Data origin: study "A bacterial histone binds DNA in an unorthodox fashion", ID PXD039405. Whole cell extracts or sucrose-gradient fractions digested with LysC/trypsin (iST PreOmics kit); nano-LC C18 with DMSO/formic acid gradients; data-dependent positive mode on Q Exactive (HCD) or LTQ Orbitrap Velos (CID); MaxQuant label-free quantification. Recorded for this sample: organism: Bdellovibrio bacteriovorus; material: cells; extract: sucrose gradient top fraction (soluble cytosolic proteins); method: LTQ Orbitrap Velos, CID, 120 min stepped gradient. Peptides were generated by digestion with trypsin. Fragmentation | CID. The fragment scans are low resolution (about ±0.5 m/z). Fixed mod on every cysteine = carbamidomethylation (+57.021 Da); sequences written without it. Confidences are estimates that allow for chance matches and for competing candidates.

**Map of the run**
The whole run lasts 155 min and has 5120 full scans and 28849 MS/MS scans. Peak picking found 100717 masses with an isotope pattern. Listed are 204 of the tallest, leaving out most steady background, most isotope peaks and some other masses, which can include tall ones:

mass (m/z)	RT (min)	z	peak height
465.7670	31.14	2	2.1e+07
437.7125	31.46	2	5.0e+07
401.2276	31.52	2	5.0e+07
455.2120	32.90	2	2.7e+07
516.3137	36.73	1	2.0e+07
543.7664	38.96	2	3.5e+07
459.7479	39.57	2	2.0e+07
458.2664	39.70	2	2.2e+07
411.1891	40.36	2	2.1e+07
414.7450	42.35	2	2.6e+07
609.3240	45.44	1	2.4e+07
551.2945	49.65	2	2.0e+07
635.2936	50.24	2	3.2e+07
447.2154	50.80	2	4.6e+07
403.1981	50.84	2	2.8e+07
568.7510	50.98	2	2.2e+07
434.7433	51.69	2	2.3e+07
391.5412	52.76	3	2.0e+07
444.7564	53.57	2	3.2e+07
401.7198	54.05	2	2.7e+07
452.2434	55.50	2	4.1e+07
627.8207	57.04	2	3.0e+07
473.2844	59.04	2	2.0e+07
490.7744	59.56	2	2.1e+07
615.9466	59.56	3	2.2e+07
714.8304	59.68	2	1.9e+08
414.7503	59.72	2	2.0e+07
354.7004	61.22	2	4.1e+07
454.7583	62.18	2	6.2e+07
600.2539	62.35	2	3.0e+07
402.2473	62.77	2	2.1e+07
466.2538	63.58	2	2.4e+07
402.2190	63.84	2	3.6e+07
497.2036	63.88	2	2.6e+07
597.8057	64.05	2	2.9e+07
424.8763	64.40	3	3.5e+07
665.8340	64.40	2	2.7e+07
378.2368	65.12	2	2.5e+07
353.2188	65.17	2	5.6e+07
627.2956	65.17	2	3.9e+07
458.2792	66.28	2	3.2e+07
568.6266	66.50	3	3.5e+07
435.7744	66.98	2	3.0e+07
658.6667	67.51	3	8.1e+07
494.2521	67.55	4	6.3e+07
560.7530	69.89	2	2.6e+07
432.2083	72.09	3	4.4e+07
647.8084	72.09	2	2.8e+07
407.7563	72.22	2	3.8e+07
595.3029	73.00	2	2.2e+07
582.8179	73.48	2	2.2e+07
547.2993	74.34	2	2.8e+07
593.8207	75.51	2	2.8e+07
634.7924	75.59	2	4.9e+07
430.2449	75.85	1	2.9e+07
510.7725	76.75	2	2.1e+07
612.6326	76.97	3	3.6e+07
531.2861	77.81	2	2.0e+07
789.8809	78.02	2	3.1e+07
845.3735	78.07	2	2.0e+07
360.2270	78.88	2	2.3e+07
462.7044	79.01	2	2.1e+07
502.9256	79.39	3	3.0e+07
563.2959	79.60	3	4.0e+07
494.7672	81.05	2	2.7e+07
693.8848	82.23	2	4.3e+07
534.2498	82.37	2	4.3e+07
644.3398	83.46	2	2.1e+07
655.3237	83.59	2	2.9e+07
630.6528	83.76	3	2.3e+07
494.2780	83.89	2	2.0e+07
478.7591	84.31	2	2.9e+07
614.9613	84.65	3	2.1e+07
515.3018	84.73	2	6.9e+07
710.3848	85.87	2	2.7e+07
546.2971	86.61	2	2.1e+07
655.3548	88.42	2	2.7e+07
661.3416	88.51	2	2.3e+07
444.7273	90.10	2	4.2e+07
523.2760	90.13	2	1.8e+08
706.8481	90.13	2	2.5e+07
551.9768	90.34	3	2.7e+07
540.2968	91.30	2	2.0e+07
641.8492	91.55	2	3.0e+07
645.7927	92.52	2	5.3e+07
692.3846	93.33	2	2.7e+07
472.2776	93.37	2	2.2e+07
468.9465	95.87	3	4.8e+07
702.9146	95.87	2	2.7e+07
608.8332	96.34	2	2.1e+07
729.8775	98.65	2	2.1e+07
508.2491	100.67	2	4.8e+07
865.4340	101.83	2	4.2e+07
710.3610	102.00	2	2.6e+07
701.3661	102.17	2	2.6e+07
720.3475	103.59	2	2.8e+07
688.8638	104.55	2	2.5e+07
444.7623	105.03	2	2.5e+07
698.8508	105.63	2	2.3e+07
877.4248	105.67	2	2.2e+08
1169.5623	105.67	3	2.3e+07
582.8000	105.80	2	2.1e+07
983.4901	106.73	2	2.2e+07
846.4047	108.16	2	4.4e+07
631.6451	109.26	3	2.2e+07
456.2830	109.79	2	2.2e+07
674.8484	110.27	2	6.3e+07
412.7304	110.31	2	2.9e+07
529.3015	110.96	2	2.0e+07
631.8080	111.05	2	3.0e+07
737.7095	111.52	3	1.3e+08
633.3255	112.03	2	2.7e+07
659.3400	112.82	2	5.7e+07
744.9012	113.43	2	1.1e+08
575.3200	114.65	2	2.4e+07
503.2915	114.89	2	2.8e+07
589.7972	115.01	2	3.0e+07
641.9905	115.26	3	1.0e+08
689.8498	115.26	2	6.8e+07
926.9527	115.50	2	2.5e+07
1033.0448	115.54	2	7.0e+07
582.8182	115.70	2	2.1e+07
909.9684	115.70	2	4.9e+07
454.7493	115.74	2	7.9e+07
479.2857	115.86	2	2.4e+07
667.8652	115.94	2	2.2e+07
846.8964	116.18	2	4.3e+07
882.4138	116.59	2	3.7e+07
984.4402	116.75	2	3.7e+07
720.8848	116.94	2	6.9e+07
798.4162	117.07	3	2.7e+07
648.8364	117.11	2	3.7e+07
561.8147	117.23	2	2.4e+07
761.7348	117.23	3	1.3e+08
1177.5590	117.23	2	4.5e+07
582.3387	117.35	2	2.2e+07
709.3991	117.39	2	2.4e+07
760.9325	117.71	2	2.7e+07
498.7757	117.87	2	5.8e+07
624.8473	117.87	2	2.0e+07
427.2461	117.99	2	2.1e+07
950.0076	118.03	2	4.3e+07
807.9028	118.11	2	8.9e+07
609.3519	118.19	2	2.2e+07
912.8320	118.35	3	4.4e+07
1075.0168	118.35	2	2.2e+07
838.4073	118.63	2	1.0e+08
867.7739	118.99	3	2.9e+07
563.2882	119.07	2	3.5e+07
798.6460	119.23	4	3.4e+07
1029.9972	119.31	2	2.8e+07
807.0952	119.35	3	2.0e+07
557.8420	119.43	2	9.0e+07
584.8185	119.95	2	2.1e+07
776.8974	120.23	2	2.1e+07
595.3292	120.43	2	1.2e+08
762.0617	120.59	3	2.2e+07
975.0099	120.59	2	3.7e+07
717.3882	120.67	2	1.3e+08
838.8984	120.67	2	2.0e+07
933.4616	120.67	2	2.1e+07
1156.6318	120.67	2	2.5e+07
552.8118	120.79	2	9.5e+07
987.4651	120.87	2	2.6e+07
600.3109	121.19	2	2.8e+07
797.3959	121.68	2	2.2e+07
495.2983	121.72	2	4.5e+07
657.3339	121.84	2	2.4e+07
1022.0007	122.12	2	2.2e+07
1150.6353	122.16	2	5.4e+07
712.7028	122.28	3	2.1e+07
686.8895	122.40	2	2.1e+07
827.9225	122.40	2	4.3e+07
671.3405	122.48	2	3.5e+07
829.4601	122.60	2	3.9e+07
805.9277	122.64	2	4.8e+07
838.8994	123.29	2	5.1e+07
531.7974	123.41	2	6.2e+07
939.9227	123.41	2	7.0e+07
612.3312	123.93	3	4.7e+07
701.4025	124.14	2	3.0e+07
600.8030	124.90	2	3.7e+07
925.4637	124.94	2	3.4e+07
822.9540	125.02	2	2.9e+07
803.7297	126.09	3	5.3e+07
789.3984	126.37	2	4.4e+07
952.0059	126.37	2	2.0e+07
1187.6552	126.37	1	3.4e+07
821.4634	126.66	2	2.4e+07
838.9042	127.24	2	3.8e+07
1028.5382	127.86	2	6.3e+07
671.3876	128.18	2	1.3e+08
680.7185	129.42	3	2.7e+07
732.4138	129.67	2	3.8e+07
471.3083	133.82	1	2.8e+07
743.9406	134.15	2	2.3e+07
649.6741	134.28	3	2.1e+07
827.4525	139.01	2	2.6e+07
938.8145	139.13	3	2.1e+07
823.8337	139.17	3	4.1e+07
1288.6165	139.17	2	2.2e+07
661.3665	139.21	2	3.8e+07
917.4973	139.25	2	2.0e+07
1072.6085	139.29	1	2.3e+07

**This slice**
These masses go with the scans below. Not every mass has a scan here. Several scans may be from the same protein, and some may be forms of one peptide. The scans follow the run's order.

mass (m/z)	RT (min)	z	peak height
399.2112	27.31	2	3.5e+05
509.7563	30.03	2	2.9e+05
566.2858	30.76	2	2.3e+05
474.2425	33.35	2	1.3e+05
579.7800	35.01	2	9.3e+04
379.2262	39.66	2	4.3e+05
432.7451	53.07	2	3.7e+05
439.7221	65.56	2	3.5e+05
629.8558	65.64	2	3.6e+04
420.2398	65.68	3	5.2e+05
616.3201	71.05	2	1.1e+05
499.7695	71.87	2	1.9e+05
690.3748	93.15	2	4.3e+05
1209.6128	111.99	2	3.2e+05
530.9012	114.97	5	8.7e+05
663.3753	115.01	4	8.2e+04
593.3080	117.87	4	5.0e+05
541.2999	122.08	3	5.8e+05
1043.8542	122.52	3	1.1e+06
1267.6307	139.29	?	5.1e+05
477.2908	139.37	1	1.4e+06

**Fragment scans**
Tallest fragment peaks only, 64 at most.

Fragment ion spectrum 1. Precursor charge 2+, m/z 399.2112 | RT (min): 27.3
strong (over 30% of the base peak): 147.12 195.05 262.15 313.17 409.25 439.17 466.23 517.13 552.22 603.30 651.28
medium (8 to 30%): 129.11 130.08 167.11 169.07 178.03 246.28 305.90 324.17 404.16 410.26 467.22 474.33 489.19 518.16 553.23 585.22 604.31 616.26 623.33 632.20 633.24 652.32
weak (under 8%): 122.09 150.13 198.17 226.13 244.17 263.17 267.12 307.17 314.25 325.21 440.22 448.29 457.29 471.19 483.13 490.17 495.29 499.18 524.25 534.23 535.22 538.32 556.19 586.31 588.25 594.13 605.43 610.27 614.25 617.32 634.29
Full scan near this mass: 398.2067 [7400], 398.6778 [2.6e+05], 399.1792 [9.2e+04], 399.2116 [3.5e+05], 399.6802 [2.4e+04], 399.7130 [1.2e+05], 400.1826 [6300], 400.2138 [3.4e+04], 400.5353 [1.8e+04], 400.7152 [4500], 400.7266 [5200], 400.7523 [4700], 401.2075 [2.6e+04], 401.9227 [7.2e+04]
Peak annotations: 147.12 [y1 +K], 246.28 [y2 +V], 474.33 [y4 +DL], 603.30 [y5 +E], 195.05 [b2 +GH], 324.17 [b3 +E], 439.17 [b4 +D], 552.22 [b5 +L], 651.28 [b6 +V], 129.11 [y1-H2O], 130.08 [y1-NH3], 457.29 [y4-NH3], 534.23 [b5-H2O], 167.11 [a2], 524.25 [a5], 623.33 [a6], 440.22 [b4 isotope], 604.31 [y5 isotope], 652.32 [b6 isotope]
Possible peptides:
  GHEDLVK (confidence 99%)

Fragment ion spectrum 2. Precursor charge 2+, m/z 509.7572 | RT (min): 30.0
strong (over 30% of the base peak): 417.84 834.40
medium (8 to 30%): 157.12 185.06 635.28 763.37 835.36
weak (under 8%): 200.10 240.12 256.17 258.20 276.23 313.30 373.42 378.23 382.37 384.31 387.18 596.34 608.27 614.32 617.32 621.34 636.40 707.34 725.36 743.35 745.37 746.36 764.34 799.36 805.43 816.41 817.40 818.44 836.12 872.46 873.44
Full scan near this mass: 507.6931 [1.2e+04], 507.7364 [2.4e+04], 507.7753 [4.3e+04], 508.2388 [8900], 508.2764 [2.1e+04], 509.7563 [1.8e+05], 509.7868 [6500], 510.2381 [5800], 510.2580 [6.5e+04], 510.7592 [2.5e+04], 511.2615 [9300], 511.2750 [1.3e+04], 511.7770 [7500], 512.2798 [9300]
Peak annotations: 276.23 [y2 +EK], 635.28 [y5 +ETE], 763.37 [y6 +Q], 382.37 [y6^2+], 834.40 [y7 +A], 417.84 [y7^2+], 185.06 [b2 +AI], 256.17 [b3 +A], 384.31 [b4 +Q], 614.32 [b6 +ET], 743.35 [b7 +E], 872.46 [b8 +E], 258.20 [y2-H2O], 387.18 [y3-H2O], 617.32 [y5-H2O], 745.37 [y6-H2O], 746.36 [y6-NH3], 816.41 [y7-H2O], 817.40 [y7-NH3], 596.34 [b6-H2O], 725.36 [b7-H2O], 157.12 [a2], 636.40 [y5 isotope], 764.34 [y6 isotope], 818.44 [y7-NH3 isotope], 835.36 [y7 isotope], 873.44 [b8 isotope]
Possible peptides:
  AIAQETEEK (confidence 99%)

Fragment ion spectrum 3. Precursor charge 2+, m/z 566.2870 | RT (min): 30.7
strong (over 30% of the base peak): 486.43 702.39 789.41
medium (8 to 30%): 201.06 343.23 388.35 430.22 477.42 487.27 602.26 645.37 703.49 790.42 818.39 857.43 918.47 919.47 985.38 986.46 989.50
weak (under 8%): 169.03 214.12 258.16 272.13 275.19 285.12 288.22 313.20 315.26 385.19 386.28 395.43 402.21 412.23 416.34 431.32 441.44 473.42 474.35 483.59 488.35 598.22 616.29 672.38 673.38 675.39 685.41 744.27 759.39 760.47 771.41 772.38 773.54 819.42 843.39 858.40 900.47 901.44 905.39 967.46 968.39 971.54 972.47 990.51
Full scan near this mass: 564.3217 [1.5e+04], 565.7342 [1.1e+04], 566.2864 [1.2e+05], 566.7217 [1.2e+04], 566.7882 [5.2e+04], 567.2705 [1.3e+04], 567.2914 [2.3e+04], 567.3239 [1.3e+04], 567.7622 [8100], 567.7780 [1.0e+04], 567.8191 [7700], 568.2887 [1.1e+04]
Peak annotations: 275.19 [y2 +QK], 388.35 [y3 +L], 645.37 [y5 +EQ], 702.39 [y6 +G], 789.41 [y7 +S], 918.47 [y8 +E], 989.50 [y9 +A], 214.12 [b3 +AAA], 343.23 [b4 +E], 430.22 [b5 +S], 487.27 [b6 +G], 616.29 [b7 +E], 744.27 [b8 +Q], 857.43 [b9 +L], 985.38 [b10 +Q], 258.16 [y2-NH3], 685.41 [y6-NH3], 771.41 [y7-H2O], 772.38 [y7-NH3], 900.47 [y8-H2O], 971.54 [y9-H2O], 972.47 [y9-NH3], 486.43 [y9-H2O^2+], 412.23 [b5-H2O], 598.22 [b7-H2O], 967.46 [b10-H2O], 315.26 [a4], 402.21 [a5], 431.32 [b5 isotope], 488.35 [b6 isotope], 703.49 [y6 isotope], 773.54 [y7-NH3 isotope], 790.42 [y7 isotope], 858.40 [b9 isotope], 919.47 [y8 isotope], 986.46 [b10 isotope], 990.51 [y9 isotope]
Possible peptides:
  AAAESGEQLQK (confidence 99%)

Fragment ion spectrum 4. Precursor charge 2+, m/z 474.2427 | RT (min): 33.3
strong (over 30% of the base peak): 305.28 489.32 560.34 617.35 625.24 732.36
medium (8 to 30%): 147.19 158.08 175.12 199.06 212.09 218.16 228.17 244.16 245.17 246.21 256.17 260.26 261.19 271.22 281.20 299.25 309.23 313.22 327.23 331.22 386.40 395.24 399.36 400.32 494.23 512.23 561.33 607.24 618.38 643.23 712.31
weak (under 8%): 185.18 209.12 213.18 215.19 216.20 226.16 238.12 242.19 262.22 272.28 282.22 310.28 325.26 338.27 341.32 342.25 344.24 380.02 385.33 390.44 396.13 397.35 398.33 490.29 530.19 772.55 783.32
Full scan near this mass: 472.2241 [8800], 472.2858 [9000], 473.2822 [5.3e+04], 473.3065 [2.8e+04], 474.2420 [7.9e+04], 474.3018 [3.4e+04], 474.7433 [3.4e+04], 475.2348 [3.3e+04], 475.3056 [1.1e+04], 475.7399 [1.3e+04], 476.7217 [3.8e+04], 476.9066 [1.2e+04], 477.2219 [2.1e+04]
Peak annotations: 147.19 [y1 +K], 218.16 [y2 +A], 305.28 [y3 +S], 489.32 [y5 +AL], 245.17 [y5^2+], 560.34 [y6 +A], 617.35 [y7 +G], 309.23 [y7^2+], 732.36 [y8 +D], 331.22 [b4], 530.19 [b7 +GAA], 643.23 [b8 +L], 313.22 [b4-H2O], 512.23 [b7-H2O], 625.24 [b8-H2O], 712.31 [b9-H2O], 783.32 [b10-H2O], 490.29 [y5 isotope], 561.33 [y6 isotope], 618.38 [y7 isotope]
Possible peptides:
  GGTDGAALSAK (confidence 99%)

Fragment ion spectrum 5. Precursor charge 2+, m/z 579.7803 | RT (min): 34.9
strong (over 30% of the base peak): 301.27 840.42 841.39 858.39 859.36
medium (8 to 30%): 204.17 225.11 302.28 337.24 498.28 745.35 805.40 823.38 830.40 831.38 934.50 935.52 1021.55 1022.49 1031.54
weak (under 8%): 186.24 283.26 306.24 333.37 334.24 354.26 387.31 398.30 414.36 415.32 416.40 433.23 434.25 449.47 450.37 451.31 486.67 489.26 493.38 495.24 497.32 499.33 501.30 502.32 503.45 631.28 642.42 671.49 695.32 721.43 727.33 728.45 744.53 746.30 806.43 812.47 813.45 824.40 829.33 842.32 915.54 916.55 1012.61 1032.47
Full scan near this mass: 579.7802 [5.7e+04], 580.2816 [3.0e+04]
Peak annotations: 204.17 [y2 +GK], 301.27 [y3 +P], 414.36 [y4 +I], 642.42 [y6 +NN], 805.40 [y7 +Y], 934.50 [y8 +E], 1021.55 [y9 +S], 225.11 [b2 +HS], 354.26 [b3 +E], 631.28 [b5 +YN], 745.35 [b6 +N], 858.39 [b7 +I], 1012.61 [b9 +PG], 186.24 [y2-H2O], 283.26 [y3-H2O], 916.55 [y8-H2O], 727.33 [b6-H2O], 840.42 [b7-H2O], 489.26 [a4], 830.40 [a7], 746.30 [b6 isotope], 806.43 [y7 isotope], 841.39 [b7-H2O isotope], 859.36 [b7 isotope], 935.52 [y8 isotope], 1022.49 [y9 isotope]
Possible peptides:
  HSEYNNIPGK (confidence 99%)

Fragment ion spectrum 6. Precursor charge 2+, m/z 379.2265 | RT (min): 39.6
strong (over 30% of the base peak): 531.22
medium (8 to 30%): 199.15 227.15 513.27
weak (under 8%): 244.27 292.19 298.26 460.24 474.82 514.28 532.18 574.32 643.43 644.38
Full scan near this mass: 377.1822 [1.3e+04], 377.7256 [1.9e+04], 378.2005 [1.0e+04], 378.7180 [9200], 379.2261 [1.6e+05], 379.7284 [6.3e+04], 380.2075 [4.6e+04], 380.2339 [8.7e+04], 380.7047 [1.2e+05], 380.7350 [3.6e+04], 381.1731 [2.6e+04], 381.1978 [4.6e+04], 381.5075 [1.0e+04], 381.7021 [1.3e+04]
Peak annotations: 460.24 [y4], 531.22 [y5 +A], 644.38 [y6 +I], 227.15 [b2 +LI], 298.26 [b3 +A], 513.27 [y5-H2O], 199.15 [a2], 532.18 [y5 isotope]
Possible peptides:
  LIATPDK (confidence 98%)

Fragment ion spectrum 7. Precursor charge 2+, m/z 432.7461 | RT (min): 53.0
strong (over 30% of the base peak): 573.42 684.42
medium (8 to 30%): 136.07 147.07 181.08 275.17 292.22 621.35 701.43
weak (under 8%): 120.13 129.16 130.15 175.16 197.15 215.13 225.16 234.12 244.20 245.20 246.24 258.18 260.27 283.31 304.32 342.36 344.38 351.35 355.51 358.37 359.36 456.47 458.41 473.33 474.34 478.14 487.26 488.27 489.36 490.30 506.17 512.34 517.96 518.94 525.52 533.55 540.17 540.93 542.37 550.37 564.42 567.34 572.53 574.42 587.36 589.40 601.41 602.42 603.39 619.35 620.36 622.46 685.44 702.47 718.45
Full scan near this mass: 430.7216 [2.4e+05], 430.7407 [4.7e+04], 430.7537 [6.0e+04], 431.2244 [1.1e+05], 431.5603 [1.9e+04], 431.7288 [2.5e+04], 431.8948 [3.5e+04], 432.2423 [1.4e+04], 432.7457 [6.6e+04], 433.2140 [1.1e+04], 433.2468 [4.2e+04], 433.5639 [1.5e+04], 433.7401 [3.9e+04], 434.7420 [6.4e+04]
Peak annotations: 147.07 [y1 +K], 246.24 [y2 +V], 359.36 [y3 +I], 458.41 [y4 +V], 573.42 [y5 +D], 701.43 [y6 +Q], 292.22 [b2 +YQ], 619.35 [b5 +DVI], 718.45 [b6 +V], 684.42 [y6-NH3], 275.17 [b2-NH3], 488.27 [b4-H2O], 602.42 [b5-NH3], 574.42 [y5 isotope], 685.44 [y6-NH3 isotope], 702.47 [y6 isotope]
Possible peptides:
  YQDVIVK (confidence 99%)

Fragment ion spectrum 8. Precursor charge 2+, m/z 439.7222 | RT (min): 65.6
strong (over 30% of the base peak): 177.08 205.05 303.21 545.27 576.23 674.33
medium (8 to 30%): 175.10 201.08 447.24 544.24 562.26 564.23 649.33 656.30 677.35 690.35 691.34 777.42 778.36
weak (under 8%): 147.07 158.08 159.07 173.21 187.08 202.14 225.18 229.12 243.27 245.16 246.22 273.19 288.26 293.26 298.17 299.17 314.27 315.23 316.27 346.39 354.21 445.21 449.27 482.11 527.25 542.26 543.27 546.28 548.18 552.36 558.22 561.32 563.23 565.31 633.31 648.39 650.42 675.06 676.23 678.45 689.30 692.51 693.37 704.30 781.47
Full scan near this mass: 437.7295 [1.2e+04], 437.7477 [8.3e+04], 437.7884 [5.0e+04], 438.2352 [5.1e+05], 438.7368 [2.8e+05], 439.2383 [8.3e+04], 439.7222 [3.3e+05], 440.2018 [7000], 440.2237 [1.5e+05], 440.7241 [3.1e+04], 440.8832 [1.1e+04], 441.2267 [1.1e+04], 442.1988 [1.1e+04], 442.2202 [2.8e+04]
Peak annotations: 175.10 [y1 +R], 303.21 [y3 +GA], 545.27 [y5 +LE], 674.33 [y6 +E], 205.05 [b2 +GF], 447.24 [b4 +EL], 576.23 [b5 +E], 633.31 [b6 +G], 704.30 [b7 +A], 158.08 [y1-NH3], 229.12 [y2-NH3], 527.25 [y5-H2O], 656.30 [y6-H2O], 187.08 [b2-H2O], 558.22 [b5-H2O], 177.08 [a2], 546.28 [y5 isotope]
Possible peptides:
  GFELEGAR (confidence 90%)

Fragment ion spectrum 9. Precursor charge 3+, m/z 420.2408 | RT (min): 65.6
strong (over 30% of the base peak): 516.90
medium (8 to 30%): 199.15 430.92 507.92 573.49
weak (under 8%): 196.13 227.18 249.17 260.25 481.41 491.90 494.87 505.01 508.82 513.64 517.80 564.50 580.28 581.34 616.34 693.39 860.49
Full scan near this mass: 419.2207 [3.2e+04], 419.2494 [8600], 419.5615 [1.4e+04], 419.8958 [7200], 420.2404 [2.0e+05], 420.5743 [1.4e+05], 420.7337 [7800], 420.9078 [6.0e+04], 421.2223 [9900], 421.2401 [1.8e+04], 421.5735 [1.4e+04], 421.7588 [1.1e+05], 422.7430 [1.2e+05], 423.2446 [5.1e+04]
Peak annotations: 860.49 [y7], 430.92 [y7^2+], 481.41 [y8^2+ +T], 516.90 [y9^2+ +A], 573.49 [y10^2+ +I], 227.18 [b2 +LI], 507.92 [y9-H2O^2+], 199.15 [a2]
Possible peptides:
  LIATPDKEPFK (confidence 99%)

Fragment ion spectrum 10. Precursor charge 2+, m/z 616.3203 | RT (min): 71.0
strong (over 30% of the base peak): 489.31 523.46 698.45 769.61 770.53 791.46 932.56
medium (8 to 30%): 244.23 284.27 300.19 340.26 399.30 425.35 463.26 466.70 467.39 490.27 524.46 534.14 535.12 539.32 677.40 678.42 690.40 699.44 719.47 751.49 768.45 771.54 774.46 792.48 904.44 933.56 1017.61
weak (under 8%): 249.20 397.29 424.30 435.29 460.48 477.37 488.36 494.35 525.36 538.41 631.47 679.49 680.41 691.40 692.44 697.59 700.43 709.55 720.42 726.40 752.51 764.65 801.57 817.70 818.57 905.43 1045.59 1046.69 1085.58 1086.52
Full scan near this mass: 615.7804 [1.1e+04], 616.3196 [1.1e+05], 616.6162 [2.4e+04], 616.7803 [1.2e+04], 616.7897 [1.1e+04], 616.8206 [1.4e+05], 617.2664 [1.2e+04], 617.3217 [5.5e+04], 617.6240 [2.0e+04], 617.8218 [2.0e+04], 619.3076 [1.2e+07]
Peak annotations: 284.27 [y2 +HK], 399.30 [y3 +D], 698.45 [y6 +SVI], 769.61 [y7 +A], 932.56 [y8 +Y], 1045.59 [y9 +L], 523.46 [y9^2+], 300.19 [b3 +GEL], 463.26 [b4 +Y], 720.42 [b7 +ASV], 1085.58 [b10 +IDH], 494.35 [y4-H2O], 751.49 [y7-H2O], 435.29 [a4], 699.44 [y6 isotope], 933.56 [y8 isotope]
Possible peptides:
  GELYASVIDHK (confidence 70%)
  GEIYASVIDHK (confidence 30%)

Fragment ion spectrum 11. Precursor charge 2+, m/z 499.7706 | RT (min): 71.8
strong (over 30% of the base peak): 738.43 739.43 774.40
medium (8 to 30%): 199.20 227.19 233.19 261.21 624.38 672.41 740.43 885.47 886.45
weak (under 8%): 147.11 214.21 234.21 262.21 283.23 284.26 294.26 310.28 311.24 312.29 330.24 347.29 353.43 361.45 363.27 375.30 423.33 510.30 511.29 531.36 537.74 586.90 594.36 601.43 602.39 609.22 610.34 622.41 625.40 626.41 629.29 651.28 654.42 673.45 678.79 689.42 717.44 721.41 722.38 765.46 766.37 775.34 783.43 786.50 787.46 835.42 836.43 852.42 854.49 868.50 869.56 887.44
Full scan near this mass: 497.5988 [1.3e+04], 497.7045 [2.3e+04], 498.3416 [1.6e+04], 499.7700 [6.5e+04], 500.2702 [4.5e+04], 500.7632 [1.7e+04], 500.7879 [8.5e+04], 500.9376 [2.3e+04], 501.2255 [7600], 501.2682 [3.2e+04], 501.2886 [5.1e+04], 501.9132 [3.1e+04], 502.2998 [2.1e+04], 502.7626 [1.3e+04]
Peak annotations: 147.11 [y1 +K], 310.28 [y2 +Y], 423.33 [y3 +L], 510.30 [y4 +S], 624.38 [y5 +N], 738.43 [y6 +N], 885.47 [y7 +F], 261.21 [b2 +IF], 375.30 [b3 +N], 689.42 [b6 +NSL], 852.42 [b7 +Y], 721.41 [y6-NH3], 868.50 [y7-NH3], 672.41 [b6-NH3], 835.42 [b7-NH3], 233.19 [a2], 347.29 [a3], 673.45 [b6-NH3 isotope], 722.38 [y6-NH3 isotope], 739.43 [y6 isotope], 886.45 [y7 isotope]
Possible peptides:
  IFNNSLYK (confidence 99%)

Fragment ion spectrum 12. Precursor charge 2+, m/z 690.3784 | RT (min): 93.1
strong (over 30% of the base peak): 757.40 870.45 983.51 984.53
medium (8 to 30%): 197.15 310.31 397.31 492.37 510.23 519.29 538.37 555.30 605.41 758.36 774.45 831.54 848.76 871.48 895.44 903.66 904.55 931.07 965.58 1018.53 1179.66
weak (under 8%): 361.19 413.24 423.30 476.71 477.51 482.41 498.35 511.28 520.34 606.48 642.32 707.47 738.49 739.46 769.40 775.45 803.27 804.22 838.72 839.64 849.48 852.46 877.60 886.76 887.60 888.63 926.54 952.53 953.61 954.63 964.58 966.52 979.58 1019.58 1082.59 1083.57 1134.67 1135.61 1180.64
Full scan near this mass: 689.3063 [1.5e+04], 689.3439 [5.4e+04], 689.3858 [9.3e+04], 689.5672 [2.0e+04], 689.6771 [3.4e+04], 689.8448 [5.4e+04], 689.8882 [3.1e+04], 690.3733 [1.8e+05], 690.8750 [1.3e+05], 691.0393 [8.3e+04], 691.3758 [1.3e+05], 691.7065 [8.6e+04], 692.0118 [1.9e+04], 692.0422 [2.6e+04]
Peak annotations: 310.31 [y2 +YK], 498.35 [y4 +TS], 555.30 [y5 +G], 642.32 [y6 +S], 757.40 [y7 +D], 870.45 [y8 +I], 983.51 [y9 +I], 1082.59 [y10 +V], 1179.66 [y11 +P], 510.23 [b5], 738.49 [b7 +ID], 538.37 [y5-NH3], 852.46 [y8-H2O], 492.37 [b5-H2O], 605.41 [b6-H2O], 965.58 [b10-H2O], 482.41 [a5], 397.31 [b4 or y3], 511.28 [b5 isotope], 606.48 [b6-H2O isotope], 758.36 [y7 isotope], 871.48 [y8 isotope], 984.53 [y9 isotope], 1083.57 [y10 isotope], 1180.64 [y11 isotope]
Possible peptides:
  LSPVIIDSGTSYK (confidence 99%)

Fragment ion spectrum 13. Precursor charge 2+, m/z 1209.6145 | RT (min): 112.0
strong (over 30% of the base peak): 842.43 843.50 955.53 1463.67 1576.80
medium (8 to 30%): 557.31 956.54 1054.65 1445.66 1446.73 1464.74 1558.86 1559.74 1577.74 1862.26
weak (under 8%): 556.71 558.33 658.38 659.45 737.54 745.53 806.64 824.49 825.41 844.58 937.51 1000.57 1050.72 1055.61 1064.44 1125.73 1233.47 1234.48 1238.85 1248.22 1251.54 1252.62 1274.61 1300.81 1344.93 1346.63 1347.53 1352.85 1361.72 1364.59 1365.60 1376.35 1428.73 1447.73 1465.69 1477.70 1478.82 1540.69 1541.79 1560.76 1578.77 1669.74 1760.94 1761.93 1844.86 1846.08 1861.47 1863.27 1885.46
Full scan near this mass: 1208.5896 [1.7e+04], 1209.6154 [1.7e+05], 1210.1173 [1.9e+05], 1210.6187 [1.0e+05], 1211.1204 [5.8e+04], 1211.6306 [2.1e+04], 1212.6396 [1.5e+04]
Peak annotations: 557.31 [y5], 658.38 [y6 +T], 745.53 [y7 +S], 842.43 [y8 +P], 955.53 [y9 +L], 1054.65 [y10 +V], 1352.85 [y13 +NAL], 1669.74 [y16 +SDD], 1251.54 [b12], 1364.59 [b13 +L], 1463.67 [b14 +V], 1576.80 [b15 +L], 1760.94 [b17 +PS], 824.49 [y8-H2O], 937.51 [y9-H2O], 1233.47 [b12-H2O], 1234.48 [b12-NH3], 1346.63 [b13-H2O], 1347.53 [b13-NH3], 1445.66 [b14-H2O], 1446.73 [b14-NH3], 1558.86 [b15-H2O], 1844.86 [b18-NH3], 558.33 [y5 isotope], 659.45 [y6 isotope], 843.50 [y8 isotope], 956.54 [y9 isotope], 1055.61 [y10 isotope], 1365.60 [b13 isotope], 1447.73 [b14-NH3 isotope], 1464.74 [b14 isotope], 1577.74 [b15 isotope]
Possible peptides:
  YLAVSSQSDDNALVLPSTPGQQK (confidence 90%)

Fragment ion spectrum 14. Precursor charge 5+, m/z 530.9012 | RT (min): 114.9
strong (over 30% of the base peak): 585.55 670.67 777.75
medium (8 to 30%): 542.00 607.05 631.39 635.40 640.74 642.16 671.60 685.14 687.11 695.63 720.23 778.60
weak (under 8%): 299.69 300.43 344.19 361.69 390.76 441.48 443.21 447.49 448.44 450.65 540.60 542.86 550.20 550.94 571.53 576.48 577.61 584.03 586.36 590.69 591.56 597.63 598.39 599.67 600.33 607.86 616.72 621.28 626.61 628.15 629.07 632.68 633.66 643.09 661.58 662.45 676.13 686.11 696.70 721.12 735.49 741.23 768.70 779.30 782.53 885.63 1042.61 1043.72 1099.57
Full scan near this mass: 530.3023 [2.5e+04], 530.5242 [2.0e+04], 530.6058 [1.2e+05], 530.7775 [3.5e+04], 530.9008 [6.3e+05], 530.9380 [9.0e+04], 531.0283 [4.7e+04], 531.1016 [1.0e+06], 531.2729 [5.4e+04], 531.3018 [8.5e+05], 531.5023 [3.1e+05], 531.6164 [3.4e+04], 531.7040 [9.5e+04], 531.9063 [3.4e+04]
Peak annotations: 598.39 [y5], 735.49 [y6 +H], 542.00 [y9^2+ +PHI], 642.16 [y11^2+ +LS], 670.67 [y12^2+ +G], 720.23 [y13^2+ +V], 777.75 [y14^2+ +D], 782.53 [b7], 607.05 [b11^2+], 585.55 [y16^3+ or y10^2+], 685.14 [b13^2+ or b19^3+]
Possible peptides:
  IGFITHIDTVDVGLSPHIHPQILK (confidence 90%)

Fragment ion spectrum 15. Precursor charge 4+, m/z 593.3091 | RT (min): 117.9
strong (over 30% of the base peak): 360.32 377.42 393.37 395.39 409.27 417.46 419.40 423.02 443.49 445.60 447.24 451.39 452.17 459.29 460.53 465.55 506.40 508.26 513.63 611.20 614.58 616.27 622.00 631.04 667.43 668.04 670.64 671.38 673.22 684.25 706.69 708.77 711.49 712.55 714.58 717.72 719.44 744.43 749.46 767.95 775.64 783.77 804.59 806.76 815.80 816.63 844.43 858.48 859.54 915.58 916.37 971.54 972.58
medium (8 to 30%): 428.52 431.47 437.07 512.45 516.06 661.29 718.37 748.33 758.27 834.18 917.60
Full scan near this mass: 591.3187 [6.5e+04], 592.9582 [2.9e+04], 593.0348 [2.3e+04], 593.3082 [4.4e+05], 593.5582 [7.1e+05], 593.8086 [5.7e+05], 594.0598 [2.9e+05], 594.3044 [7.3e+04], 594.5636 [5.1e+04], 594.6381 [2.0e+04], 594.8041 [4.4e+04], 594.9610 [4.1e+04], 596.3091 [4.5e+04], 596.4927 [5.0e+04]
Peak annotations: none made
Possible peptides: no peptide assigned

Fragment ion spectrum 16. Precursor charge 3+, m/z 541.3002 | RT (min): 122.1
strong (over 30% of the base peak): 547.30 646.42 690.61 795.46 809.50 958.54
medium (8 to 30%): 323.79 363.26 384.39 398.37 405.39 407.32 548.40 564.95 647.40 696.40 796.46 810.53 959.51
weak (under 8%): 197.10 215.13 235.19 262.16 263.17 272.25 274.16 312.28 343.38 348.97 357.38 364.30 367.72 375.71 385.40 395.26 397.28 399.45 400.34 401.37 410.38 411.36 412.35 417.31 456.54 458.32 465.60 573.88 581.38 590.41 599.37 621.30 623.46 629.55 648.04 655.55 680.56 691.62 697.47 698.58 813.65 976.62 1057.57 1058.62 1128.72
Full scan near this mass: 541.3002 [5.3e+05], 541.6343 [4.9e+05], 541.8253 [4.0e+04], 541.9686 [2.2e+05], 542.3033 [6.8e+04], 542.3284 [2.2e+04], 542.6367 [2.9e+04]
Peak annotations: 262.16 [y2 +DK], 363.26 [y3 +T], 547.30 [y5 +AI], 274.16 [y5^2+], 646.42 [y6 +V], 323.79 [y6^2+], 809.50 [y7 +Y], 405.39 [y7^2+], 590.41 [y10^2+ +RDV], 690.61 [y12^2+ +SL], 599.37 [b5], 407.32 [b7^2+ +DV], 976.62 [b8 +Y], 573.88 [b10^2+ +VA], 458.32 [y4-H2O], 312.28 [b3-H2O], 696.40 [b6-H2O], 795.46 [b7-H2O], 398.37 [b7-H2O^2+], 958.54 [b8-H2O], 1057.57 [b9-H2O], 564.95 [b10-H2O^2+], 215.13 [a2], 364.30 [y3 isotope], 548.40 [y5 isotope], 647.40 [y6 isotope], 796.46 [b7-H2O isotope], 810.53 [y7 isotope], 959.51 [b8-H2O isotope]
Possible peptides:
  EISLRDVYVAITDK (confidence 99%)

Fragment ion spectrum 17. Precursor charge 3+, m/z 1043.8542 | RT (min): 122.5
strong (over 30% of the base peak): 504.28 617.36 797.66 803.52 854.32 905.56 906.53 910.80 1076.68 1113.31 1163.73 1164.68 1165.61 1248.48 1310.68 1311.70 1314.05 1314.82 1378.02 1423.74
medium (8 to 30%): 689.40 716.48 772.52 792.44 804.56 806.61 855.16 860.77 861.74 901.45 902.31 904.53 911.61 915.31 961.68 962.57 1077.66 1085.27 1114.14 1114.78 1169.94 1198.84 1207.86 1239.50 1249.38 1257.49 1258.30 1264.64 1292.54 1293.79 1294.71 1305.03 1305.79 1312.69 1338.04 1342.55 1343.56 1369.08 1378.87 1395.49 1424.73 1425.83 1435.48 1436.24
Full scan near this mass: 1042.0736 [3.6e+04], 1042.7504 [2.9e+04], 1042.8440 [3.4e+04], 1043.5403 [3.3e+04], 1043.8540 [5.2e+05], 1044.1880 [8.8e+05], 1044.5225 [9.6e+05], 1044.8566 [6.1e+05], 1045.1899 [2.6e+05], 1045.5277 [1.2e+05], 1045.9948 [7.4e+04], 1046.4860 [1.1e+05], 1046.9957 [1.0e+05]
Peak annotations: 504.28 [y5], 617.36 [y6 +L], 716.48 [y7 +V], 803.52 [y8 +S], 904.53 [y9 +T], 961.68 [y10 +G], 1076.68 [y11 +D], 1163.73 [y12 +S], 1310.68 [y13 +F], 1423.74 [y14 +I], 1113.31 [y21^2+], 1169.94 [y22^2+ +L], 792.44 [b7], 905.56 [b8 +L], 1293.79 [b11 +PYQ], 797.66 [b14^2+ +GQD], 854.32 [b15^2+ +I], 910.80 [b16^2+ +I], 1085.27 [b19^2+ +FSD], 1207.86 [b22^2+ +GTS], 1257.49 [b23^2+ +V], 1314.05 [b24^2+ +L], 1342.55 [b25^2+ +G], 1378.02 [b26^2+ +A], 1435.48 [b27^2+ +D], 1198.84 [b22-H2O^2+], 804.56 [y8 isotope], 906.53 [b8 isotope], 962.57 [y10 isotope], 1077.66 [y11 isotope], 1294.71 [b11 isotope], 1311.70 [y13 isotope], 1424.73 [y14 isotope]
Possible peptides:
  VSEHPEILPYQGQDIIFSDGTSVLGADNK (confidence 99%)

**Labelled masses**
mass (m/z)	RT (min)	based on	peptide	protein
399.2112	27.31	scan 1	GHEDLVK	arsenite-transporting ATPase (Q6MH03)
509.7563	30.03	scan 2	AIAQETEEK	tsr
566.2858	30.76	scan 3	AAAESGEQLQK	tsr
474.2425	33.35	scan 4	GGTDGAALSAK	pepT
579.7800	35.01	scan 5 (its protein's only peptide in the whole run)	HSEYNNIPGK	yhhW (rests on one peptide)
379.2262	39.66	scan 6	LIATPDK	Transcriptional regulator (Q6MNS4)
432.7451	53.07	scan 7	YQDVIVK	Uncharacterized protein (Q6MJX2)
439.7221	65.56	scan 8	GFELEGAR	Uncharacterized protein (Q6MJX2)
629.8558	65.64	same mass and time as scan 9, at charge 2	LIATPDKEPFK	Transcriptional regulator (Q6MNS4)
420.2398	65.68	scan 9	LIATPDKEPFK	Transcriptional regulator (Q6MNS4)
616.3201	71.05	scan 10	GELYASVIDHK (I or L uncertain)	arsenite-transporting ATPase (Q6MH03)
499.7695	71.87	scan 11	IFNNSLYK	arsenite-transporting ATPase (Q6MH03)
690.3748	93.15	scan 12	LSPVIIDSGTSYK	Uncharacterized protein (Q6MJX2)
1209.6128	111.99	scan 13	YLAVSSQSDDNALVLPSTPGQQK	pepT
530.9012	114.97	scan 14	IGFITHIDTVDVGLSPHIHPQILK	pepT
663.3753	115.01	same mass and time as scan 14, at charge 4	IGFITHIDTVDVGLSPHIHPQILK	pepT
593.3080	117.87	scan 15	not assigned	-
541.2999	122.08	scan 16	EISLRDVYVAITDK	Transcriptional regulator (Q6MNS4)
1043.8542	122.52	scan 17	VSEHPEILPYQGQDIIFSDGTSVLGADNK	pepT
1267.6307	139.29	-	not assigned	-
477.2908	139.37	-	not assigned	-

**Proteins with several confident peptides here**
- Scans 1, 10 and 11: 3 peptides of arsenite-transporting ATPase (Bd3762, Q6MH03). These scans cover residues 71-81, 101-108 and 292-298 of its 357 residues.
- Scans 2 and 3: 2 peptides of Chemotaxis protein (tsr, Q6MR38). These scans cover residues 83-91 and 384-394 of its 471 residues.
- Scans 4, 13, 14 and 17: 4 peptides of Peptidase T (pepT, Q6MJ83). These scans cover residues 21-43, 82-105, 123-151 and 362-372 of its 414 residues.
- Scans 6, 9 and 16: 3 peptides of Transcriptional regulator (Bd1163, Q6MNS4). These scans cover residues 71-84 and 86-96 of its 137 residues.
- Scans 7, 8 and 12: 3 peptides of Uncharacterized protein (Bd2644, Q6MJX2). These scans cover residues 282-288, 325-332 and 681-693 of its 891 residues.